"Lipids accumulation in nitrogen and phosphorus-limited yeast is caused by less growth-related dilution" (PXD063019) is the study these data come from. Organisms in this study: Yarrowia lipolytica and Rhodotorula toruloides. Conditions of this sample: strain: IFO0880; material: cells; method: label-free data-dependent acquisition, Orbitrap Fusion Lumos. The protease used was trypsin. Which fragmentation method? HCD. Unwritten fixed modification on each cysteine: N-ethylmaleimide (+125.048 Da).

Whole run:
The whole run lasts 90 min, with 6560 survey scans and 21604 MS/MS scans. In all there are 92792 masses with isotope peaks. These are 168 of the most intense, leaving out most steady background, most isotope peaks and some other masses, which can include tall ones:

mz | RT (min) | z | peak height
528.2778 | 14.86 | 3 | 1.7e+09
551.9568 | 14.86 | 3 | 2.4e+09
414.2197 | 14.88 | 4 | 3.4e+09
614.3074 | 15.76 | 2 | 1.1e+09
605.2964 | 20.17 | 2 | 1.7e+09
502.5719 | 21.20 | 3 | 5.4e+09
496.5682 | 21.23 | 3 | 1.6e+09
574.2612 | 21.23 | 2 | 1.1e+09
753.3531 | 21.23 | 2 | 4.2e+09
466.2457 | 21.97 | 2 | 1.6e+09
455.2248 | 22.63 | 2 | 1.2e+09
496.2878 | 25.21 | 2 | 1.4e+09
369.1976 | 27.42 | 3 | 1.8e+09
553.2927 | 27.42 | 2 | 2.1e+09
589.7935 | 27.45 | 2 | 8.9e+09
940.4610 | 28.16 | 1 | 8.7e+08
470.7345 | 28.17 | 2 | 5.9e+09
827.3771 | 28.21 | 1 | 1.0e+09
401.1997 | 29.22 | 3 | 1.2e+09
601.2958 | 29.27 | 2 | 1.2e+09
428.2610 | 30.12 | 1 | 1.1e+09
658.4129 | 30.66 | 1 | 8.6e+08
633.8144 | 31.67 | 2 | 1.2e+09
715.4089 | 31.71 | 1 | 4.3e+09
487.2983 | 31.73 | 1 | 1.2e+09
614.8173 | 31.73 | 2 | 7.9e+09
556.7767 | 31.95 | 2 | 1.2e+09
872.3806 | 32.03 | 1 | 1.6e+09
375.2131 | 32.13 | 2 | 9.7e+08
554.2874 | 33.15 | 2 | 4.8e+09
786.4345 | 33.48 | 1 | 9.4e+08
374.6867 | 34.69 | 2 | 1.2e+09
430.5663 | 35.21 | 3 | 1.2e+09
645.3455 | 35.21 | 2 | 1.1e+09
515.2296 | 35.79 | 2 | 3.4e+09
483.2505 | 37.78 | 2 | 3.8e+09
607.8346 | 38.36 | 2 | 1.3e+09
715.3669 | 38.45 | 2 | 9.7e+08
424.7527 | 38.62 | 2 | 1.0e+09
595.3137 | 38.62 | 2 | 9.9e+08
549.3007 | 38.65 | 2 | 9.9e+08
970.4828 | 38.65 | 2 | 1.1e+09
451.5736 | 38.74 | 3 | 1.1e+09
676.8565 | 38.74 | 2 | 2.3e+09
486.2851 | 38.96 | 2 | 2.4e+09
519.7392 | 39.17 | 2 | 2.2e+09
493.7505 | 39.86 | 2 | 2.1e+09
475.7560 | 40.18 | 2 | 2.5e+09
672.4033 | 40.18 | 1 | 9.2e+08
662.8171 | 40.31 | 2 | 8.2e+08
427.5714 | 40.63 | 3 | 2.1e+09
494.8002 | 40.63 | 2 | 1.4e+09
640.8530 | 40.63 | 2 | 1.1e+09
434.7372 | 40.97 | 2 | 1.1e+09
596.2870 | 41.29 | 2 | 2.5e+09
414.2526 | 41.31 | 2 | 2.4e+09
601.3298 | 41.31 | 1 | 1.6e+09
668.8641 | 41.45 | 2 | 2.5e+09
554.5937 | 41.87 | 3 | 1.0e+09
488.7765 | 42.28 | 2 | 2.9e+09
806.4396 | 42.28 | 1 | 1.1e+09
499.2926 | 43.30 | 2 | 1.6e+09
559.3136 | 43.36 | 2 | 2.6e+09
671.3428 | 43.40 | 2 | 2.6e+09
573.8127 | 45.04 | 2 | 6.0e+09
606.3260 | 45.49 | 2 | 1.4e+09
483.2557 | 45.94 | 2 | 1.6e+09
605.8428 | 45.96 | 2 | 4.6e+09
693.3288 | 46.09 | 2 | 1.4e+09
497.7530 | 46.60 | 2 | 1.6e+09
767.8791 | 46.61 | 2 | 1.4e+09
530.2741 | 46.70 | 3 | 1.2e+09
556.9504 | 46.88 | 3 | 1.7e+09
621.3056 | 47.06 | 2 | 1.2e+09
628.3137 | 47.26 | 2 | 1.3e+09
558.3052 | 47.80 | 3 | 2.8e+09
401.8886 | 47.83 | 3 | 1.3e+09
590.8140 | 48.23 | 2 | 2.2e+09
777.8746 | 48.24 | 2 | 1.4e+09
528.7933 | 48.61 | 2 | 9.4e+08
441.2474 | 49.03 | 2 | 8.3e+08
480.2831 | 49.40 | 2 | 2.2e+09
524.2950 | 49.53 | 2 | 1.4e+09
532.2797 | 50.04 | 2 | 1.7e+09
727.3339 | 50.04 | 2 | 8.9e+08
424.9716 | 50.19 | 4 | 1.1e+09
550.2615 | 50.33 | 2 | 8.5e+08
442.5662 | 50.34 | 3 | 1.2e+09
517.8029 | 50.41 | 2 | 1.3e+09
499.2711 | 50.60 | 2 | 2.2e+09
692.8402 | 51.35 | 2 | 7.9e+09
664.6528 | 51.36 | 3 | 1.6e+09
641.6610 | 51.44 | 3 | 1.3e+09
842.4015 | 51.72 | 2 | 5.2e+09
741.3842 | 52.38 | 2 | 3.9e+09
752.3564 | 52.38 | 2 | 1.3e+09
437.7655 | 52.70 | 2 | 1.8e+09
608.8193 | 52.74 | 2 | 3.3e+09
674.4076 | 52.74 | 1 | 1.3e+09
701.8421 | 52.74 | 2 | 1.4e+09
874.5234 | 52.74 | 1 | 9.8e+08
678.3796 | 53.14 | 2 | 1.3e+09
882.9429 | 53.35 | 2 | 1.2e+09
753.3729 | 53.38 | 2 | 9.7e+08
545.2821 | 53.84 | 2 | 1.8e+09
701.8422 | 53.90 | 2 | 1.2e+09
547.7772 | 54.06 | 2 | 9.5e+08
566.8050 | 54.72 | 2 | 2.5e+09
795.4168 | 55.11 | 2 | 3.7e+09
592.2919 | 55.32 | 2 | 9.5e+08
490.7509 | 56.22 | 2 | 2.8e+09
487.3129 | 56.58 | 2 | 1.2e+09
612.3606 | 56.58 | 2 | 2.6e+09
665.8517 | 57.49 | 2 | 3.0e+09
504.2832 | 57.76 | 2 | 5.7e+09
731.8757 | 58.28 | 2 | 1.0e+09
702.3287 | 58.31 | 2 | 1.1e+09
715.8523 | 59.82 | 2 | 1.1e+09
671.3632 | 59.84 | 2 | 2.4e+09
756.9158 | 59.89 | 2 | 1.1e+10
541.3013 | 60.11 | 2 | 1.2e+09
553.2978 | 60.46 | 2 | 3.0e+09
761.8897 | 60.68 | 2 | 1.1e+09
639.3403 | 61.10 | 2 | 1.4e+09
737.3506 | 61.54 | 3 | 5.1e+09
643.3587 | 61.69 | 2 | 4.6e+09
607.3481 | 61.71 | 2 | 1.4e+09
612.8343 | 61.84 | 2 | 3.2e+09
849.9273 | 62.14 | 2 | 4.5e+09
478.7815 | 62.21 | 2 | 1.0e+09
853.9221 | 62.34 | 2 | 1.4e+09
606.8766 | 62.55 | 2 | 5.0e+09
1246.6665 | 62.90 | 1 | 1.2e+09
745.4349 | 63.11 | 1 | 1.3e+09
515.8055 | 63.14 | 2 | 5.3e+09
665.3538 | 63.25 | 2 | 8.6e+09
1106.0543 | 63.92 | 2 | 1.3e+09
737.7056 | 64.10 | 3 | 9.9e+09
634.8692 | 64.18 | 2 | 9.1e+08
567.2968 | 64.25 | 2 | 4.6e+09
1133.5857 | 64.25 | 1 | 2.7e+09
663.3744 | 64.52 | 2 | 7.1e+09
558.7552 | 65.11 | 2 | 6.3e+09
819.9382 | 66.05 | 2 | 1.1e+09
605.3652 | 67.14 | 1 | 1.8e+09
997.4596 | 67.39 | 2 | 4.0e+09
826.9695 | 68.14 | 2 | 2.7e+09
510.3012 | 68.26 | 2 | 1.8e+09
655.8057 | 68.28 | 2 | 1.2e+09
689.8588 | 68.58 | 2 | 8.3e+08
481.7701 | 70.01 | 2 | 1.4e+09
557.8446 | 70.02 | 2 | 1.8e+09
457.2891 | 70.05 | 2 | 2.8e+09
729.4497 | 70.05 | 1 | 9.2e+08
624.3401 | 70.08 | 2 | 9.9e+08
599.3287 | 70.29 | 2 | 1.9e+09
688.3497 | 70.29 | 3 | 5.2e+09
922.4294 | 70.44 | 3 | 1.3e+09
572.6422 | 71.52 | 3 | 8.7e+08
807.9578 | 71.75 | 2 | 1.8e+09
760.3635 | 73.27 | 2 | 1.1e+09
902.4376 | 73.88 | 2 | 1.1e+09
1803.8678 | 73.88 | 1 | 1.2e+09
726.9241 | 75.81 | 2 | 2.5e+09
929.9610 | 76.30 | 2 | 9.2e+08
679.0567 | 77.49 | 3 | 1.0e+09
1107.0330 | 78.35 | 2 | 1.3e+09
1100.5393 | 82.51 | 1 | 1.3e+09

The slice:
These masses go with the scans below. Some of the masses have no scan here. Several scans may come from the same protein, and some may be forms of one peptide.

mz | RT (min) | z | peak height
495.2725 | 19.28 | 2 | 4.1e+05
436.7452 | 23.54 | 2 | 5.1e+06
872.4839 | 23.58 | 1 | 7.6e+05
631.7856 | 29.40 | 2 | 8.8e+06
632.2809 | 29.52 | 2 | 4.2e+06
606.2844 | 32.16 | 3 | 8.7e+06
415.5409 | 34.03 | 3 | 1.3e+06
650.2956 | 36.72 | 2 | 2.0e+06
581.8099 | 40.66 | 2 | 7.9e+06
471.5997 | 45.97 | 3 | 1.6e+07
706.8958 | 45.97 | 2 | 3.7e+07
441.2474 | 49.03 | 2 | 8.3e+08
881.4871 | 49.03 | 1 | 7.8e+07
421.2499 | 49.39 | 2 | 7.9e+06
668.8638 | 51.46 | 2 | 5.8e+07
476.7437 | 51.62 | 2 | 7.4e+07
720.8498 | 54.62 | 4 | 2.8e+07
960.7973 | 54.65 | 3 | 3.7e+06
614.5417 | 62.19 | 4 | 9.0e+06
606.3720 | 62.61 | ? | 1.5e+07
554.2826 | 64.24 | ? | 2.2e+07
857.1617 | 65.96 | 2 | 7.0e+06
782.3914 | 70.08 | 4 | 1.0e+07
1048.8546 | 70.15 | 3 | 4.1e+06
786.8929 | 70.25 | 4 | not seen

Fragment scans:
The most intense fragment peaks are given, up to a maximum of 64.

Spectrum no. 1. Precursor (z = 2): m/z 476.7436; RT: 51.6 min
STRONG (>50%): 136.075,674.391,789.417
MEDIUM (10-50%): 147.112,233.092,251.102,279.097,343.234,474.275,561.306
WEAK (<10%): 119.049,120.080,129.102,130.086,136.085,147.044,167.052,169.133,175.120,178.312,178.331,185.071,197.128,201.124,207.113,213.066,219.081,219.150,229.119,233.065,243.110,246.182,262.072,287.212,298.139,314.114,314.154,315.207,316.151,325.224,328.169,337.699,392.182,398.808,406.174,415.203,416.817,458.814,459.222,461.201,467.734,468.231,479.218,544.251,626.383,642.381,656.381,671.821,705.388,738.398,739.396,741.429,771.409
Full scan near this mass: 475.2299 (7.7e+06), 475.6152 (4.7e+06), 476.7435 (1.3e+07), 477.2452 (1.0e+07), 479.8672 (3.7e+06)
Assigned peaks:
mz,ion
147.11,y1 +K
246.18,y2 +V
343.23,y3 +P
474.28,y4 +M
561.31,y5 +S
674.39,y6 +L
337.70,y6²⁺
789.42,y7 +D
279.10,b2 +YD
392.18,b3 +L
479.22,b4 +S
129.10,y1-H2O
130.09,y1-NH3
325.22,y3-H2O
656.38,y6-H2O
771.41,y7-H2O
461.20,b4-H2O
251.10,a2
468.23,p-NH3²⁺
169.13,PV-CO internal
197.13,PV internal
201.12,LS internal
219.08,SM internal
229.12,DL internal
298.14,DLS-H2O internal
316.15,DLS internal
328.17,MPV internal
415.20,SMPV internal
136.08,Y immonium
First choice: YDLSMPVK
Conf.: high, 99%
From: FAD-binding PCMH-type domain-containing protein (AAT19DRAFT_16643, A0A2T0A3Y0)

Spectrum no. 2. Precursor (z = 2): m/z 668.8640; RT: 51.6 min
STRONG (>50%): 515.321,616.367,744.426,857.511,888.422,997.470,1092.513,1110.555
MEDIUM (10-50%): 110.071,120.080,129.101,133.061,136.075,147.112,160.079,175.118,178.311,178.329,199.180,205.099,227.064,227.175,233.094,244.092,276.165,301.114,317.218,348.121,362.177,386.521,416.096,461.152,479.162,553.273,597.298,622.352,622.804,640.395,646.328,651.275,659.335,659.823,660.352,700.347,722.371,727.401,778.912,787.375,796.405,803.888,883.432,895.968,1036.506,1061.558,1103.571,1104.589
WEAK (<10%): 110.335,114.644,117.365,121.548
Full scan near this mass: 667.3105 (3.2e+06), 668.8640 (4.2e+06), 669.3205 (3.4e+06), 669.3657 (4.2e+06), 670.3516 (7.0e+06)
Assigned peaks:
mz,ion
175.12,y1 +R
276.17,y2 +T
597.30,y5 +SSF
796.41,y7 +AQ
883.43,y8 +S
997.47,y9 +N
1110.56,y10 +L
227.18,b2 +LI
1061.56,b10
199.18,a2
660.35,p-NH3²⁺
120.08,F immonium
First choice: LILNSAQSSFTR
Conf.: high, 99%
From: 1-phosphatidylinositol 4-kinase (AAT19DRAFT_9782, A0A2T0A0X7)

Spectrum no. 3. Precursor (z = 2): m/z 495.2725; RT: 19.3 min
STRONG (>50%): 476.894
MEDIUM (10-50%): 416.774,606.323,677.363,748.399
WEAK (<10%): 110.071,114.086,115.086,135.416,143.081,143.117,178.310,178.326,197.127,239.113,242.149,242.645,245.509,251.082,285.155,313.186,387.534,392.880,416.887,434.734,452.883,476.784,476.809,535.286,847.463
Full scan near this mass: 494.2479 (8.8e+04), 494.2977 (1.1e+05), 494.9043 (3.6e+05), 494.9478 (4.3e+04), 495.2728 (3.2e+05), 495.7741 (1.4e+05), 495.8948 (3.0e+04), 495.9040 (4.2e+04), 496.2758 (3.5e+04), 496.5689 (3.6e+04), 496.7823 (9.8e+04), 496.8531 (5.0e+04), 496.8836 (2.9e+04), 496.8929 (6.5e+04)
Assigned peaks:
mz,ion
535.29,y5
606.32,y6 +A
677.36,y7 +A
748.40,y8 +A
847.46,y9 +V
143.08,b2 +AA
242.15,b3 +V
313.19,b4 +A
115.09,a2
First choice: AAVAAASSSVR
Conf.: high, 99%
From: FAD-binding PCMH-type domain-containing protein (AAT19DRAFT_16643, A0A2T0A3Y0)

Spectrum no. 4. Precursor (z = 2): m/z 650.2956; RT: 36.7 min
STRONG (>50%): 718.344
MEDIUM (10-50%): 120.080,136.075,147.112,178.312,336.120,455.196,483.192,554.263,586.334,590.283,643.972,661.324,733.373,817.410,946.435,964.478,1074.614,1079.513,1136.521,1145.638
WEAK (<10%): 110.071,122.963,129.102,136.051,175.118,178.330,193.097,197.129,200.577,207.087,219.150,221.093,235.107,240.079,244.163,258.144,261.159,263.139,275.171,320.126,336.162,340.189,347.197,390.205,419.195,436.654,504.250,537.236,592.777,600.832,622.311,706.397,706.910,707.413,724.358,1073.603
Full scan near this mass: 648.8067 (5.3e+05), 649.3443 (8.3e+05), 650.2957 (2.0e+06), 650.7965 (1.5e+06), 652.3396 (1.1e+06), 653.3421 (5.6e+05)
Assigned peaks:
mz,ion
147.11,y1 +K
347.20,y3 +AE
590.28,y5 +EN
661.32,y6 +A
718.34,y7 +G
817.41,y8 +V
964.48,y9 +F
1079.51,y10 +D
1136.52,y11 +G
221.09,b2 +YG
336.12,b3 +D
483.19,b4 +F
129.10,y1-H2O
258.14,y2-H2O
193.10,a2
455.20,a4
320.13,GDF internal
419.20,GDFV internal
120.08,F immonium
136.08,Y immonium
First choice: YGDFVGAENAEK
Conf.: high, 99%
From: Mitochondrial carrier domain-containing protein (B0I71DRAFT_126567, A0A1D8NNG2, Yarrowia lipolytica)

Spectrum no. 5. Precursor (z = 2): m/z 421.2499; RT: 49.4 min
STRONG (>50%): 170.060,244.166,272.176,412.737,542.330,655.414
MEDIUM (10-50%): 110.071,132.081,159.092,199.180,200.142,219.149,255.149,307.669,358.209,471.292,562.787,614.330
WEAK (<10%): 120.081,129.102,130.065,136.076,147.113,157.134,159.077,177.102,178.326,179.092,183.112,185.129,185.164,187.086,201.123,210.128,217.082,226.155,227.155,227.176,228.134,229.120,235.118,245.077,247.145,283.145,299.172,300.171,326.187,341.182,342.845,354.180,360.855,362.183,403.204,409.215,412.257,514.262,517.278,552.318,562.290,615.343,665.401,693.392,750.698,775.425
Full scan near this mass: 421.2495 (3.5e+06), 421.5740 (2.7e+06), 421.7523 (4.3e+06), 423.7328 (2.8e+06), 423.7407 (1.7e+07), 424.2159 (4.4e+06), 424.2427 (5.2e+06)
Assigned peaks:
mz,ion
147.11,y1 +K
244.17,y2 +P
358.21,y3 +N
471.29,y4 +L
542.33,y5 +A
655.41,y6 +I
300.17,b2 +WI
129.10,y1-H2O
226.16,y2-H2O
341.18,y3-NH3
272.18,a2
412.74,p-NH3²⁺
157.13,IA-CO internal
185.13,IA internal
228.13,LN internal
299.17,ALN internal
412.26,IALN internal
159.09,W immonium
First choice: WIALNPK
Conf.: high, 99%
From: a variant or close relative of H/ACA ribonucleoprotein complex subunit GAR1 (Rt10032_c02g0663, A0A511K9L0)

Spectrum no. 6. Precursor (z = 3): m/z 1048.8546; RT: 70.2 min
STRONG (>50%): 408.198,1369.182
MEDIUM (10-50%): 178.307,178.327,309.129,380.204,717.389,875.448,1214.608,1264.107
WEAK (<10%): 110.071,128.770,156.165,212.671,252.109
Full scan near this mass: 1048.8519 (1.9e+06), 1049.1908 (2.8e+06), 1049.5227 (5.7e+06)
Assigned peaks:
mz,ion
717.39,y6
875.45,y8 +GT
1264.11,y22²⁺
1369.18,y24²⁺ +PI
252.11,b3 +GGH
309.13,b4 +G
408.20,b5 +V
380.20,a5
110.07,H immonium
First choice: GGHGVPISNFANAQYYHEITIGTPPQTFK
Conf.: low, 60%
Next best: anything else [low, 40%]
From: Aspartyl proteinase (AAT19DRAFT_9950, A0A2T0A1H4), if the peptide is right

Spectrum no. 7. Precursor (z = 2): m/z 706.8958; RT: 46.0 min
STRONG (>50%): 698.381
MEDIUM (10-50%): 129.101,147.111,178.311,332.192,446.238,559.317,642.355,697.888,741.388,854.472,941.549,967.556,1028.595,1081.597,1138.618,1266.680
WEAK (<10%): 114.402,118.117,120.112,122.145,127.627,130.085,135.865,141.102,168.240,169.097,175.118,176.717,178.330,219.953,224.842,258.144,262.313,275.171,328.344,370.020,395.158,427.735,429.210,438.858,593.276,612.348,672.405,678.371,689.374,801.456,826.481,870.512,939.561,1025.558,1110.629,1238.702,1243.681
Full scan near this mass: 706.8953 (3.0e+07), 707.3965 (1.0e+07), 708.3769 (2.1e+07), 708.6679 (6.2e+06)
Assigned peaks:
mz,ion
147.11,y1 +K
275.17,y2 +Q
332.19,y3 +G
446.24,y4 +N
559.32,y5 +L
672.41,y6 +I
801.46,y7 +E
612.35,b5
741.39,b6 +E
854.47,b7 +I
427.74,b7²⁺
967.56,b8 +L
1081.60,b9 +N
1138.62,b10 +G
1266.68,b11 +Q
129.10,y1-H2O
130.09,y1-NH3
258.14,y2-NH3
429.21,y4-NH3
1110.63,y10-NH3
826.48,a7
939.56,a8
697.89,p-H2O²⁺
698.38,p-NH3²⁺
First choice: RELNVEILNGQK
Conf.: high, 99%
From: HAD-like domain-containing protein (FGENESH: predicted gene_16.98, A0A0K3CV83)

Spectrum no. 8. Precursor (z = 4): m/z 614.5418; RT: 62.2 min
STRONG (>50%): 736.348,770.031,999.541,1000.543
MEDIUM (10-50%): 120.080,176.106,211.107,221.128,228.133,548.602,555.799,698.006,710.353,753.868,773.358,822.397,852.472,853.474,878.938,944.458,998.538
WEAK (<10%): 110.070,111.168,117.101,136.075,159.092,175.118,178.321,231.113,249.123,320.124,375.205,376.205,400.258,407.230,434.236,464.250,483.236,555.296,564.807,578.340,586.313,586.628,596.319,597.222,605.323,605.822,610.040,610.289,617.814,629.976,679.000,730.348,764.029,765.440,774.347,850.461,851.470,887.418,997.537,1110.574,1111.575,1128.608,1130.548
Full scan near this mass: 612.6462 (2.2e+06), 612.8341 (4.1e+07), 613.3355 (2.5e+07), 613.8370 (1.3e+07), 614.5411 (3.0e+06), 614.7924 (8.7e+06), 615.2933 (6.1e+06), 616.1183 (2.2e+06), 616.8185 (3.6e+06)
Assigned peaks:
mz,ion
175.12,y1 +R
434.24,y4 +SAT
617.81,y11²⁺
710.35,y13²⁺ +GQ
753.87,y14²⁺ +S
822.40,y15²⁺ +H
548.60,y15³⁺
878.94,y16²⁺ +L
944.46,y17²⁺ +M
629.98,y17³⁺
679.00,y18³⁺ +F
698.01,y19³⁺ +G
736.35,y20³⁺ +D
770.03,y21³⁺ +T
249.12,b2 +FT
231.11,b2-H2O
221.13,a2
610.04,p-H2O⁴⁺
610.29,p-NH3⁴⁺
320.12,DGF internal
110.07,H immonium
120.08,F immonium
First choice: FTDGFMLHSGQPARDFVDSATR
Conf.: high, 99%
From: 40S ribosomal protein S3 (Rt10032_c19g6211, A0A511KRP3)

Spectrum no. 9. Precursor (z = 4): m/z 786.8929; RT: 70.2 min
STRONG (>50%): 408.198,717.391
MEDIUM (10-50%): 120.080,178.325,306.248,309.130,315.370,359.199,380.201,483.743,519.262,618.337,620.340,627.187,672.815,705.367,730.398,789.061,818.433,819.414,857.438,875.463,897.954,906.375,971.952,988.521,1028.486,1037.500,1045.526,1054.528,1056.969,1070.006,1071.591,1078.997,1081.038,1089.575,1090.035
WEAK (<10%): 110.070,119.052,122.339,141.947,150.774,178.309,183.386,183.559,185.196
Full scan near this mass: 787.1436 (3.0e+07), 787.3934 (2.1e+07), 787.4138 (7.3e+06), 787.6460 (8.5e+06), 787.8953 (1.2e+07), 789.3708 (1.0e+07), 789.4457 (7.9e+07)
Assigned peaks:
mz,ion
620.34,y5
717.39,y6 +P
359.20,y6²⁺
818.43,y7 +T
875.46,y8 +G
897.95,y15²⁺
1054.53,y18²⁺ +NAQ
1090.04,y19²⁺ +A
309.13,b4
408.20,b5 +V
618.34,b7 +PI
705.37,b8 +S
819.41,b9 +N
483.74,b10²⁺ +F
1037.50,b11 +A
519.26,b11²⁺
971.95,b18²⁺
1028.49,b19²⁺ +I
1079.00,b20²⁺ +T
857.44,y8-H2O
1071.59,y10-H2O
1045.53,y18-H2O²⁺
1081.04,y19-H2O²⁺
1070.01,b20-H2O²⁺
380.20,a5
110.07,H immonium
120.08,F immonium
First choice: GGHGVPISNFANAQYYHEITIGTPPQTFK
Conf.: high, 99%
From: Aspartyl proteinase (AAT19DRAFT_9950, A0A2T0A1H4)

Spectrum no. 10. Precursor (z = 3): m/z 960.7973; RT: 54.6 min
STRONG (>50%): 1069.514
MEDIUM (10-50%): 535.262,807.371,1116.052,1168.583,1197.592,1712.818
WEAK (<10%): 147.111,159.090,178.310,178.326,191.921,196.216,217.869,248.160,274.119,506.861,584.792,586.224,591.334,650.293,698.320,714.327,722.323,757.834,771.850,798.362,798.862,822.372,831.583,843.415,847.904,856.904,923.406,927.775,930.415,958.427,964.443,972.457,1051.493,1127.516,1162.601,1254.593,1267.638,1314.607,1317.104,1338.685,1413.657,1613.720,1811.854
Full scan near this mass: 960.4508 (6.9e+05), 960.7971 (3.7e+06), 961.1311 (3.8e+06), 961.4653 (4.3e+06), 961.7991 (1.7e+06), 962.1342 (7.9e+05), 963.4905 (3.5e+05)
Assigned peaks:
mz,ion
147.11,y1 +K
248.16,y2 +T
591.33,y5 +TIE
843.42,y7 +HD
972.46,y8 +E
1069.51,y9 +P
535.26,y9²⁺
1168.58,y10 +V
584.79,y10²⁺
1267.64,y11 +V
1338.69,y12 +A
1116.05,y22²⁺
1197.59,y23²⁺ +Y
1254.59,y24²⁺ +N
927.78,y26³⁺ +SW
650.29,b5
958.43,b9
1314.61,b13
1413.66,b14 +V
771.85,b15²⁺ +E
1613.72,b16 +A
807.37,b16²⁺
1712.82,b17 +V
856.90,b17²⁺
1811.85,b18 +V
1317.10,b25²⁺
1051.49,y9-H2O
698.32,b14-H2O²⁺
798.36,b16-H2O²⁺
798.86,b16-NH3²⁺
847.90,b17-H2O²⁺
930.42,a9
274.12,SW internal
159.09,W immonium
First choice: VSWNYGGGHPTGTVEAVVPEHDTIETK
Conf.: high, 99%
From: Hypervirulence associated protein TUDOR domain-containing protein (FGENESH: predicted gene_2.323, A0A0K3C8V6)

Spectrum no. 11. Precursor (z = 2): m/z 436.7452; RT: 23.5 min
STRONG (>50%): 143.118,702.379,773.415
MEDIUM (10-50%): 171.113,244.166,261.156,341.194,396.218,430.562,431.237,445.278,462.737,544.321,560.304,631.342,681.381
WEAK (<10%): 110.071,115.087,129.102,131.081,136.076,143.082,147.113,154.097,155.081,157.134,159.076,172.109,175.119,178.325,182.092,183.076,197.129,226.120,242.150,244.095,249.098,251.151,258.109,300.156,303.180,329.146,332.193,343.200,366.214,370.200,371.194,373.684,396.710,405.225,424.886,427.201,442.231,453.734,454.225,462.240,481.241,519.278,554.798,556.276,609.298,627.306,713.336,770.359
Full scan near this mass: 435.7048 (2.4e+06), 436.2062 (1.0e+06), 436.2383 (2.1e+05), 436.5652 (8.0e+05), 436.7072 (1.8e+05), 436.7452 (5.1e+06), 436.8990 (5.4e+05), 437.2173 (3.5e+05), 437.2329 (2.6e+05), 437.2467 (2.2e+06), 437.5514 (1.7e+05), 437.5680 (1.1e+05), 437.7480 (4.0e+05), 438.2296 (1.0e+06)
Assigned peaks:
mz,ion
147.11,y1 +K
261.16,y2 +N
332.19,y3 +A
445.28,y4 +L
560.30,y5 +D
631.34,y6 +A
702.38,y7 +A
773.42,y8 +A
171.11,b2 +VA
242.15,b3 +A
129.10,y1-H2O
143.12,a2
115.09,AA-CO internal
143.08,AA internal
258.11,AAD internal
300.16,ADL internal
329.15,AAAD internal
371.19,AADL internal
First choice: VAAADLANK
Conf.: high, 99%
From: H/ACA ribonucleoprotein complex subunit GAR1 (Rt10032_c02g0663, A0A511K9L0)

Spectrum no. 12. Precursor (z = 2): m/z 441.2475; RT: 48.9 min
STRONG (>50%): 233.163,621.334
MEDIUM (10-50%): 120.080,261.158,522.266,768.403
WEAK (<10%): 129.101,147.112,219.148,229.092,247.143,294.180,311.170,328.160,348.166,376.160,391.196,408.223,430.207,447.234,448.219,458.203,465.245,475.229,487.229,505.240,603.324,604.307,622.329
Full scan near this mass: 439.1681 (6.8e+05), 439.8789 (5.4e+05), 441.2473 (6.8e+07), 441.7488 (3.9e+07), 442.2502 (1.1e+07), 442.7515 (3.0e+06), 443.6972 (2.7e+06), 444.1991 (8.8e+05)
Assigned peaks:
mz,ion
147.11,y1 +K
294.18,y2 +F
408.22,y3 +N
465.25,y4 +G
522.27,y5 +G
621.33,y6 +V
311.17,y6²⁺
768.40,y7 +F
261.16,b2 +LF
129.10,y1-H2O
391.20,y3-NH3
447.23,y4-H2O
448.22,y4-NH3
505.24,y5-NH3
604.31,y6-NH3
233.16,a2
219.15,FV-CO internal
229.09,GGN internal
247.14,FV internal
328.16,VGGN internal
376.16,GGNF internal
120.08,F immonium
First choice: LFVGGNFK
Conf.: high, 99%
From: Triosephosphate isomerase (AAT19DRAFT_9300, A0A2T0A1U1)

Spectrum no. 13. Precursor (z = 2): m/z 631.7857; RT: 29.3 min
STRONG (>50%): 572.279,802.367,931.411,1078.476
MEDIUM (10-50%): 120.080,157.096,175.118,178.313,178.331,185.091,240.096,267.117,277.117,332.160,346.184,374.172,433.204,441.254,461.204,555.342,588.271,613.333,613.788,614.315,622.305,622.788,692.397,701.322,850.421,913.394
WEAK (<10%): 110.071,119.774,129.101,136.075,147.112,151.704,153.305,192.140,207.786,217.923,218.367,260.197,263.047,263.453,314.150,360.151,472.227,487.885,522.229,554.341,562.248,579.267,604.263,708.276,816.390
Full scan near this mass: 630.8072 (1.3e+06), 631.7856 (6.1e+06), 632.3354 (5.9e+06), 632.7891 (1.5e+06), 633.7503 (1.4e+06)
Assigned peaks:
mz,ion
175.12,y1 +R
346.18,y3 +NG
572.28,y5 +PE
701.32,y6 +E
802.37,y7 +T
931.41,y8 +E
1078.48,y9 +F
588.27,y10²⁺ +P
185.09,b2 +SP
332.16,b3 +F
461.20,b4 +E
562.25,b5 +T
913.39,y8-H2O
579.27,y10-H2O²⁺
314.15,b3-H2O
157.10,a2
622.79,p-H2O²⁺
277.12,FE internal
374.17,PFE internal
604.26,PFETE internal
120.08,F immonium
First choice: SPFETEPENGR
Conf.: high, 99%
From: FAD-binding PCMH-type domain-containing protein (AAT19DRAFT_16643, A0A2T0A3Y0)

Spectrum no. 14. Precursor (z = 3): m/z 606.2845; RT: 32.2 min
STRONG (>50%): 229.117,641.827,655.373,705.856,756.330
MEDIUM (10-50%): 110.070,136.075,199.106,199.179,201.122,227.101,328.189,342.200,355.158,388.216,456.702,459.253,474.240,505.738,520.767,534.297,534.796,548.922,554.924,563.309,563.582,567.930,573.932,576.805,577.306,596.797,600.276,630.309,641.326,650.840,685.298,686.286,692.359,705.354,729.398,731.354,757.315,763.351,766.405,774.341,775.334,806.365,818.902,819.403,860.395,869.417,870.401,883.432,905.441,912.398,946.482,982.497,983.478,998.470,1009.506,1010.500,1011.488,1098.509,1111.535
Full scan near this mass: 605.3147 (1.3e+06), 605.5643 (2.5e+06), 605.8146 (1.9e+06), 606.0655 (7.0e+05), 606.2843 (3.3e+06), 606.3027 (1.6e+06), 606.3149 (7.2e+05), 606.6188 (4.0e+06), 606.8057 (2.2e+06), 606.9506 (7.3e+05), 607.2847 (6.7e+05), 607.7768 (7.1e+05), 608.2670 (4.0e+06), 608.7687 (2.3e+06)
Assigned peaks:
mz,ion
775.33,y5
912.40,y6 +H
456.70,y6²⁺
763.35,y12²⁺
554.92,y13³⁺ +H
860.40,y14²⁺ +G
573.93,y14³⁺
806.37,b8
905.44,b9 +V
757.32,y5-H2O
600.28,p-H2O³⁺
110.07,H immonium
First choice: PGHTNDLAVHCDREK
Conf.: low, 45%
Next best: anything else [low, 55%]
From: HAD-like domain-containing protein (FGENESH: predicted gene_16.98, A0A0K3CV83), if the peptide is right

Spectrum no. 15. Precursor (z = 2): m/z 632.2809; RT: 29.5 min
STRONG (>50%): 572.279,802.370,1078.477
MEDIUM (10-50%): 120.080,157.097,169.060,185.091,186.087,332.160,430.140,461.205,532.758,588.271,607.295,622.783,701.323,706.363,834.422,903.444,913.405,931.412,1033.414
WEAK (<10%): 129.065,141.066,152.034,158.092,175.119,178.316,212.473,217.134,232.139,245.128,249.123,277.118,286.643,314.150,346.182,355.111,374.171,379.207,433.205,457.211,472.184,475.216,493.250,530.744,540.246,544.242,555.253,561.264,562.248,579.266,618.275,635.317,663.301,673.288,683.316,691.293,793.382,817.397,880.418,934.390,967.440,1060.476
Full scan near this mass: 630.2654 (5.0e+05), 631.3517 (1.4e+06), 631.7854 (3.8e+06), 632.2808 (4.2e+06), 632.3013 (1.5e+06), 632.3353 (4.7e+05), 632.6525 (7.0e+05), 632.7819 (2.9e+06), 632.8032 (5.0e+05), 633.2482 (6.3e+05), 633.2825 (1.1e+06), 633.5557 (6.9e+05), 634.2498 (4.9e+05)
Assigned peaks:
mz,ion
175.12,y1 +R
232.14,y2 +G
346.18,y3 +N
572.28,y5 +PE
286.64,y5²⁺
701.32,y6 +E
802.37,y7 +T
931.41,y8 +E
1078.48,y9 +F
588.27,y10²⁺ +P
185.09,b2 +SP
332.16,b3 +F
461.21,b4 +E
562.25,b5 +T
691.29,b6 +E
158.09,y1-NH3
457.21,y4-H2O
555.25,y5-NH3
683.32,y6-H2O
913.41,y8-H2O
1060.48,y9-H2O
530.74,y9-H2O²⁺
579.27,y10-H2O²⁺
314.15,b3-H2O
544.24,b5-H2O
673.29,b6-H2O
157.10,a2
433.21,a4
663.30,a6
622.78,p-H2O²⁺
217.13,PF-CO internal
245.13,PF internal
249.12,FE-CO internal
277.12,FE internal
374.17,PFE internal
475.22,PFET internal
120.08,F immonium
First choice: SPFETEPENGR at M+1
Conf.: fairly high, 90%
From: FAD-binding PCMH-type domain-containing protein (AAT19DRAFT_16643, A0A2T0A3Y0)

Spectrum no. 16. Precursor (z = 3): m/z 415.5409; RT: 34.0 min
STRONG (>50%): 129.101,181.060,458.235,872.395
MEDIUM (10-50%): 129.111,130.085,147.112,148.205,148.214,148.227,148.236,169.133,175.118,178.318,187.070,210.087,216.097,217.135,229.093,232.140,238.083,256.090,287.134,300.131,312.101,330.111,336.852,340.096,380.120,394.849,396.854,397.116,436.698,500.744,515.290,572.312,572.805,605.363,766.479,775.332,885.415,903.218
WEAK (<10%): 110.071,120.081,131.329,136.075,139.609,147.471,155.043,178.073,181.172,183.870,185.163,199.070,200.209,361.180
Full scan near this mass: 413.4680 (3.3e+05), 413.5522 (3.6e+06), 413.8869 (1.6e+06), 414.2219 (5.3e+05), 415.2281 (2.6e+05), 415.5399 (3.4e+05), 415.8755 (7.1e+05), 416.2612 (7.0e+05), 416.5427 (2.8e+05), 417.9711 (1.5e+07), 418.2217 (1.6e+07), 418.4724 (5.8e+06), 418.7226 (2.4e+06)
Assigned peaks:
mz,ion
175.12,y1 +R
232.14,y2 +G
361.18,y3 +E
458.24,y4 +P
287.13,y5²⁺ +D
775.33,y6 +W(ox)
872.40,y7 +P
436.70,y7²⁺
500.74,y8²⁺ +K
217.14,a2
First choice: IMKPW(ox)DPEGR
Conf.: medium, 75%
Next best: anything else [very low, 25%]
From: 40S ribosomal protein S3 (Rt10032_c19g6211, A0A511KRP3), if the peptide is right

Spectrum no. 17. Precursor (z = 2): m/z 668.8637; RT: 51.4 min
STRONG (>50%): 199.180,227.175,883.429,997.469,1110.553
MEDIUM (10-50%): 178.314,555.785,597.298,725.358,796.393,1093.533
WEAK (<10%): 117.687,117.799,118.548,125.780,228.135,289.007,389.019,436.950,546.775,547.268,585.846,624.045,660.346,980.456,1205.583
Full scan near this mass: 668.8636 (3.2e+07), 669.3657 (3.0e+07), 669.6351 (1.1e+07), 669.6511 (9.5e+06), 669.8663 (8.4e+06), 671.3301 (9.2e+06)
The same precursor as scan 2 and at about the same time. The peaks in common include scan 2's b2, y5, y7, y8, y9 and y10.
Assigned peaks:
mz,ion
597.30,y5
725.36,y6 +Q
796.39,y7 +A
883.43,y8 +S
997.47,y9 +N
1110.55,y10 +L
555.79,y10²⁺
227.18,b2 +LI
1093.53,y10-NH3
546.78,y10-H2O²⁺
547.27,y10-NH3²⁺
199.18,a2
660.35,p-NH3²⁺
228.14,LN internal
First choice: LILNSAQSSFTR
Conf.: high, 99%
From: 1-phosphatidylinositol 4-kinase (AAT19DRAFT_9782, A0A2T0A0X7)

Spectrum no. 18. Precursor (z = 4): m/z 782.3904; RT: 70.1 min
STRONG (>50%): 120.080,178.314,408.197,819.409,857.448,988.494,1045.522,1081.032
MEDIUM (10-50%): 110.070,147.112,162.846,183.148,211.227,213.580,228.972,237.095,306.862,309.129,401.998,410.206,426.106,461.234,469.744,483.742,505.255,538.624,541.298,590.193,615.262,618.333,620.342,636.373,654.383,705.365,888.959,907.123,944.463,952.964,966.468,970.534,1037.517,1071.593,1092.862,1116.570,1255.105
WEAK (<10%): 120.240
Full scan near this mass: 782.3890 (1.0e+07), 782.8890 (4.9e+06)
Relative to scan 9, the neutral mass is about 18.01 Da lighter. Recurring here: that scan's b4, b5, b7, b8, b9, b10²⁺, b11 and y5. Moved by the same mass, divided by the ion's charge: that scan's y8 to 857.45, y15²⁺ to 888.96, y18²⁺ to 1045.52, y19²⁺ to 1081.03.
Assigned peaks:
mz,ion
147.11,y1 +K
620.34,y5
857.45,y8 +GT(-h2o)P
970.53,y9 +I
1071.59,y10 +T
538.62,y14³⁺
888.96,y15²⁺ +Y
952.96,y16²⁺ +Q
988.49,y17²⁺ +A
1045.52,y18²⁺ +N
1081.03,y19²⁺ +A
1255.11,y22²⁺ +SNF
907.12,y24³⁺ +PI
309.13,b4
408.20,b5 +V
505.26,b6 +P
618.33,b7 +I
705.37,b8 +S
819.41,b9 +N
410.21,b9²⁺
966.47,b10 +F
483.74,b10²⁺
1037.52,b11 +A
944.46,y16-NH3²⁺
110.07,H immonium
120.08,F immonium
First choice: GGHGVPISNFANAQYYHEITIGT(-h2o)PPQTFK
Conf.: medium, 80%
Next best: GGHGVPISNFANAQYYHEITIGTPPQT(-h2o)FK [very low, 5%]; anything else [very low, 15%]
Too few site-determining ions to place the modification firmly.
From: Aspartyl proteinase (AAT19DRAFT_9950, A0A2T0A1H4)

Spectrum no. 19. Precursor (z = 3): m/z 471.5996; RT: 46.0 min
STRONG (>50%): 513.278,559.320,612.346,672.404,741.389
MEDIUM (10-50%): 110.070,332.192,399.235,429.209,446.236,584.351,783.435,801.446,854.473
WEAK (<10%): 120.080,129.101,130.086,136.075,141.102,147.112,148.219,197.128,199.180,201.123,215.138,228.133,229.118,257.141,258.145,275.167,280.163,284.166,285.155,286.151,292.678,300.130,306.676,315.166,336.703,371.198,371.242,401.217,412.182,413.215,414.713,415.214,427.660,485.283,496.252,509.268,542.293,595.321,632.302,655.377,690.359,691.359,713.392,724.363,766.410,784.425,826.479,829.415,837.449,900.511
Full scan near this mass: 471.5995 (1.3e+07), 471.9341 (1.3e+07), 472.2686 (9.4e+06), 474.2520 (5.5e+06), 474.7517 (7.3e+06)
Same neutral mass as scan 7, in a different charge state and at about the same time. Recurring here: scan 7's b7, y1, y2, y3, y4, y5, y6 and y7.
Assigned peaks:
mz,ion
147.11,y1 +K
275.17,y2 +Q
332.19,y3 +G
446.24,y4 +N
559.32,y5 +L
280.16,y5²⁺
672.40,y6 +I
336.70,y6²⁺
801.45,y7 +E
900.51,y8 +V
286.15,b2 +RE
399.24,b3 +L
513.28,b4 +N
257.14,b4²⁺
612.35,b5 +V
306.68,b5²⁺
741.39,b6 +E
371.20,b6²⁺
854.47,b7 +I
129.10,y1-H2O
130.09,y1-NH3
258.15,y2-NH3
315.17,y3-NH3
429.21,y4-NH3
542.29,y5-NH3
655.38,y6-NH3
783.44,y7-H2O
784.43,y7-NH3
496.25,b4-NH3
595.32,b5-NH3
724.36,b6-NH3
837.45,b7-NH3
371.24,a3
485.28,a4
584.35,a5
713.39,a6
826.48,a7
201.12,VE-CO internal
228.13,LN internal
229.12,VE internal
285.16,LNG internal
300.13,NGQ internal
413.22,LNGQ internal
First choice: RELNVEILNGQK
Conf.: high, 99%
From: HAD-like domain-containing protein (FGENESH: predicted gene_16.98, A0A0K3CV83)

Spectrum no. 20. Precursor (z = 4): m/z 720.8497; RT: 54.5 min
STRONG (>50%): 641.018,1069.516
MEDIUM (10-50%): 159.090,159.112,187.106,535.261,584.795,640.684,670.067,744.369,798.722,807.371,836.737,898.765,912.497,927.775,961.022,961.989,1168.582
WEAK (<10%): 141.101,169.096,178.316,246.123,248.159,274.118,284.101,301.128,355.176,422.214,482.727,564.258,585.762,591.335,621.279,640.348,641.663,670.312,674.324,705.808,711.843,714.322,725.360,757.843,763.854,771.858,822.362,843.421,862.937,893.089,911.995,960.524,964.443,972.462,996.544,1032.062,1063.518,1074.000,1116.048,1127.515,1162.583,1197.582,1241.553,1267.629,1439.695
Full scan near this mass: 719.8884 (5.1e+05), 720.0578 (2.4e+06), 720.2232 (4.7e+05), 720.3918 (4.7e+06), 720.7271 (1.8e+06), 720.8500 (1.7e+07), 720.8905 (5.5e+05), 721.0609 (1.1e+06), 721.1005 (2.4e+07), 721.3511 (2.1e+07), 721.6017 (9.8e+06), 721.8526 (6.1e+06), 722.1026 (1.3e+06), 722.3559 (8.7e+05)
Same neutral mass as scan 10, in a different charge state and at about the same time. Recurring here: that scan's y8, y9, y9²⁺, y10, y10²⁺, y22²⁺, y23²⁺ and y26³⁺.
Assigned peaks:
mz,ion
248.16,y2 +TK
591.34,y5 +TIE
843.42,y7 +HD
422.21,y7²⁺
972.46,y8 +E
1069.52,y9 +P
535.26,y9²⁺
1168.58,y10 +V
584.80,y10²⁺
862.94,y16²⁺
961.99,y18²⁺ +PT
641.66,y18³⁺
725.36,y21³⁺ +GGH
1116.05,y22²⁺ +G
744.37,y22³⁺
1197.58,y23²⁺ +Y
798.72,y23³⁺
836.74,y24³⁺ +N
898.77,y25³⁺ +W
674.32,y25⁴⁺
927.78,y26³⁺ +S
187.11,b2 +VS
771.86,b15²⁺
807.37,b16²⁺ +A
169.10,b2-H2O
355.18,b3-H2O
159.11,a2
246.12,SW-CO internal
274.12,SW internal
301.13,WN internal
159.09,W immonium
First choice: VSWNYGGGHPTGTVEAVVPEHDTIETK
Conf.: high, 99%
From: Hypervirulence associated protein TUDOR domain-containing protein (FGENESH: predicted gene_2.323, A0A0K3C8V6)

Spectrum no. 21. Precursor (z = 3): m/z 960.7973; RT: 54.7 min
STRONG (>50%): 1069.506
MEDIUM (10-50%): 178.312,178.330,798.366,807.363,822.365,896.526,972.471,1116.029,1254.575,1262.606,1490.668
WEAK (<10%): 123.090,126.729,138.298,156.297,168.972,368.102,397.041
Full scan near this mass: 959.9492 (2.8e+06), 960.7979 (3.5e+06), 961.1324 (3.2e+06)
The same precursor as scan 10 and at about the same time. Shared peaks include that scan's b16²⁺, y8, y9 and y22²⁺.
Assigned peaks:
mz,ion
972.47,y8
1069.51,y9 +P
1116.03,y22²⁺
807.36,b16²⁺
798.37,b16-H2O²⁺
First choice: VSWNYGGGHPTGTVEAVVPEHDTIETK
Conf.: low, 60%
Next best: anything else [low, 40%]
From: Hypervirulence associated protein TUDOR domain-containing protein (FGENESH: predicted gene_2.323, A0A0K3C8V6), if the peptide is right

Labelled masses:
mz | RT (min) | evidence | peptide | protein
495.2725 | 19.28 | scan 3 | AAVAAASSSVR | FAD-binding PCMH-type domain-containing protein (A0A2T0A3Y0)
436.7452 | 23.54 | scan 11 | VAAADLANK | H/ACA ribonucleoprotein complex subunit GAR1 (A0A511K9L0)
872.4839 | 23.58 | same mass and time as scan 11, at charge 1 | VAAADLANK | H/ACA ribonucleoprotein complex subunit GAR1 (A0A511K9L0)
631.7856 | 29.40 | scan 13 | SPFETEPENGR | FAD-binding PCMH-type domain-containing protein (A0A2T0A3Y0)
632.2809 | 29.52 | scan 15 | SPFETEPENGR at M+1 | FAD-binding PCMH-type domain-containing protein (A0A2T0A3Y0)
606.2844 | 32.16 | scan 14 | PGHTNDLAVHCDREK (only a guess) | HAD-like domain-containing protein (A0A0K3CV83), if the peptide is right
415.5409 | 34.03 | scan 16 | IMKPW(ox)DPEGR (uncertain) | 40S ribosomal protein S3 (A0A511KRP3), if the peptide is right
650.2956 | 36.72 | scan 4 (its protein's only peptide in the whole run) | YGDFVGAENAEK | Mitochondrial carrier domain-containing protein (A0A1D8NNG2) (rests on one peptide)
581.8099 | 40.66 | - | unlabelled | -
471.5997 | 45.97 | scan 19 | RELNVEILNGQK | HAD-like domain-containing protein (A0A0K3CV83)
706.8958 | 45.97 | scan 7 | RELNVEILNGQK | HAD-like domain-containing protein (A0A0K3CV83)
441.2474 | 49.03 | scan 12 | LFVGGNFK | Triosephosphate isomerase (A0A2T0A1U1)
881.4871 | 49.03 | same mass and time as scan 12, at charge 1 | LFVGGNFK | Triosephosphate isomerase (A0A2T0A1U1)
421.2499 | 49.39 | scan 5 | WIALNPK | a variant or close relative of H/ACA ribonucleoprotein complex subunit GAR1 (A0A511K9L0)
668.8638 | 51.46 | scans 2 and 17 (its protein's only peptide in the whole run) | LILNSAQSSFTR | 1-phosphatidylinositol 4-kinase (A0A2T0A0X7) (rests on one peptide)
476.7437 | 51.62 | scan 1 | YDLSMPVK | FAD-binding PCMH-type domain-containing protein (A0A2T0A3Y0)
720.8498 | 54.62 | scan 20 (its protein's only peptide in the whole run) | VSWNYGGGHPTGTVEAVVPEHDTIETK | Hypervirulence associated protein TUDOR domain-containing protein (A0A0K3C8V6) (rests on one peptide)
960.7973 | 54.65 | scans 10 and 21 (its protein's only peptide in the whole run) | VSWNYGGGHPTGTVEAVVPEHDTIETK | Hypervirulence associated protein TUDOR domain-containing protein (A0A0K3C8V6) (rests on one peptide)
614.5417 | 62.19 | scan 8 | FTDGFMLHSGQPARDFVDSATR | 40S ribosomal protein S3 (A0A511KRP3)
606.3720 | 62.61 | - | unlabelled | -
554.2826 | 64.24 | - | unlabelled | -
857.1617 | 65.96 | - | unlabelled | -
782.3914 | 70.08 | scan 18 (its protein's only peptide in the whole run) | GGHGVPISNFANAQYYHEITIGT(-h2o)PPQTFK (site uncertain) | Aspartyl proteinase (A0A2T0A1H4) (rests on one peptide)
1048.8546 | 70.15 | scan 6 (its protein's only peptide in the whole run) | GGHGVPISNFANAQYYHEITIGTPPQTFK (uncertain) | Aspartyl proteinase (A0A2T0A1H4), if the peptide is right (rests on one peptide)
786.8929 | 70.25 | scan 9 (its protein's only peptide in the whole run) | GGHGVPISNFANAQYYHEITIGTPPQTFK | Aspartyl proteinase (A0A2T0A1H4) (rests on one peptide)

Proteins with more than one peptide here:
- Scans 1, 3, 13 and 15: 3 peptides of FAD-binding PCMH-type domain-containing protein (AAT19DRAFT_16643, A0A2T0A3Y0). These scans cover residues 25-35, 368-378 and 446-453 of its 588 residues.
- Scans 5 and 11: 2 peptides of H/ACA ribonucleoprotein complex subunit GAR1 (Rt10032_c02g0663, A0A511K9L0) or of its close relatives.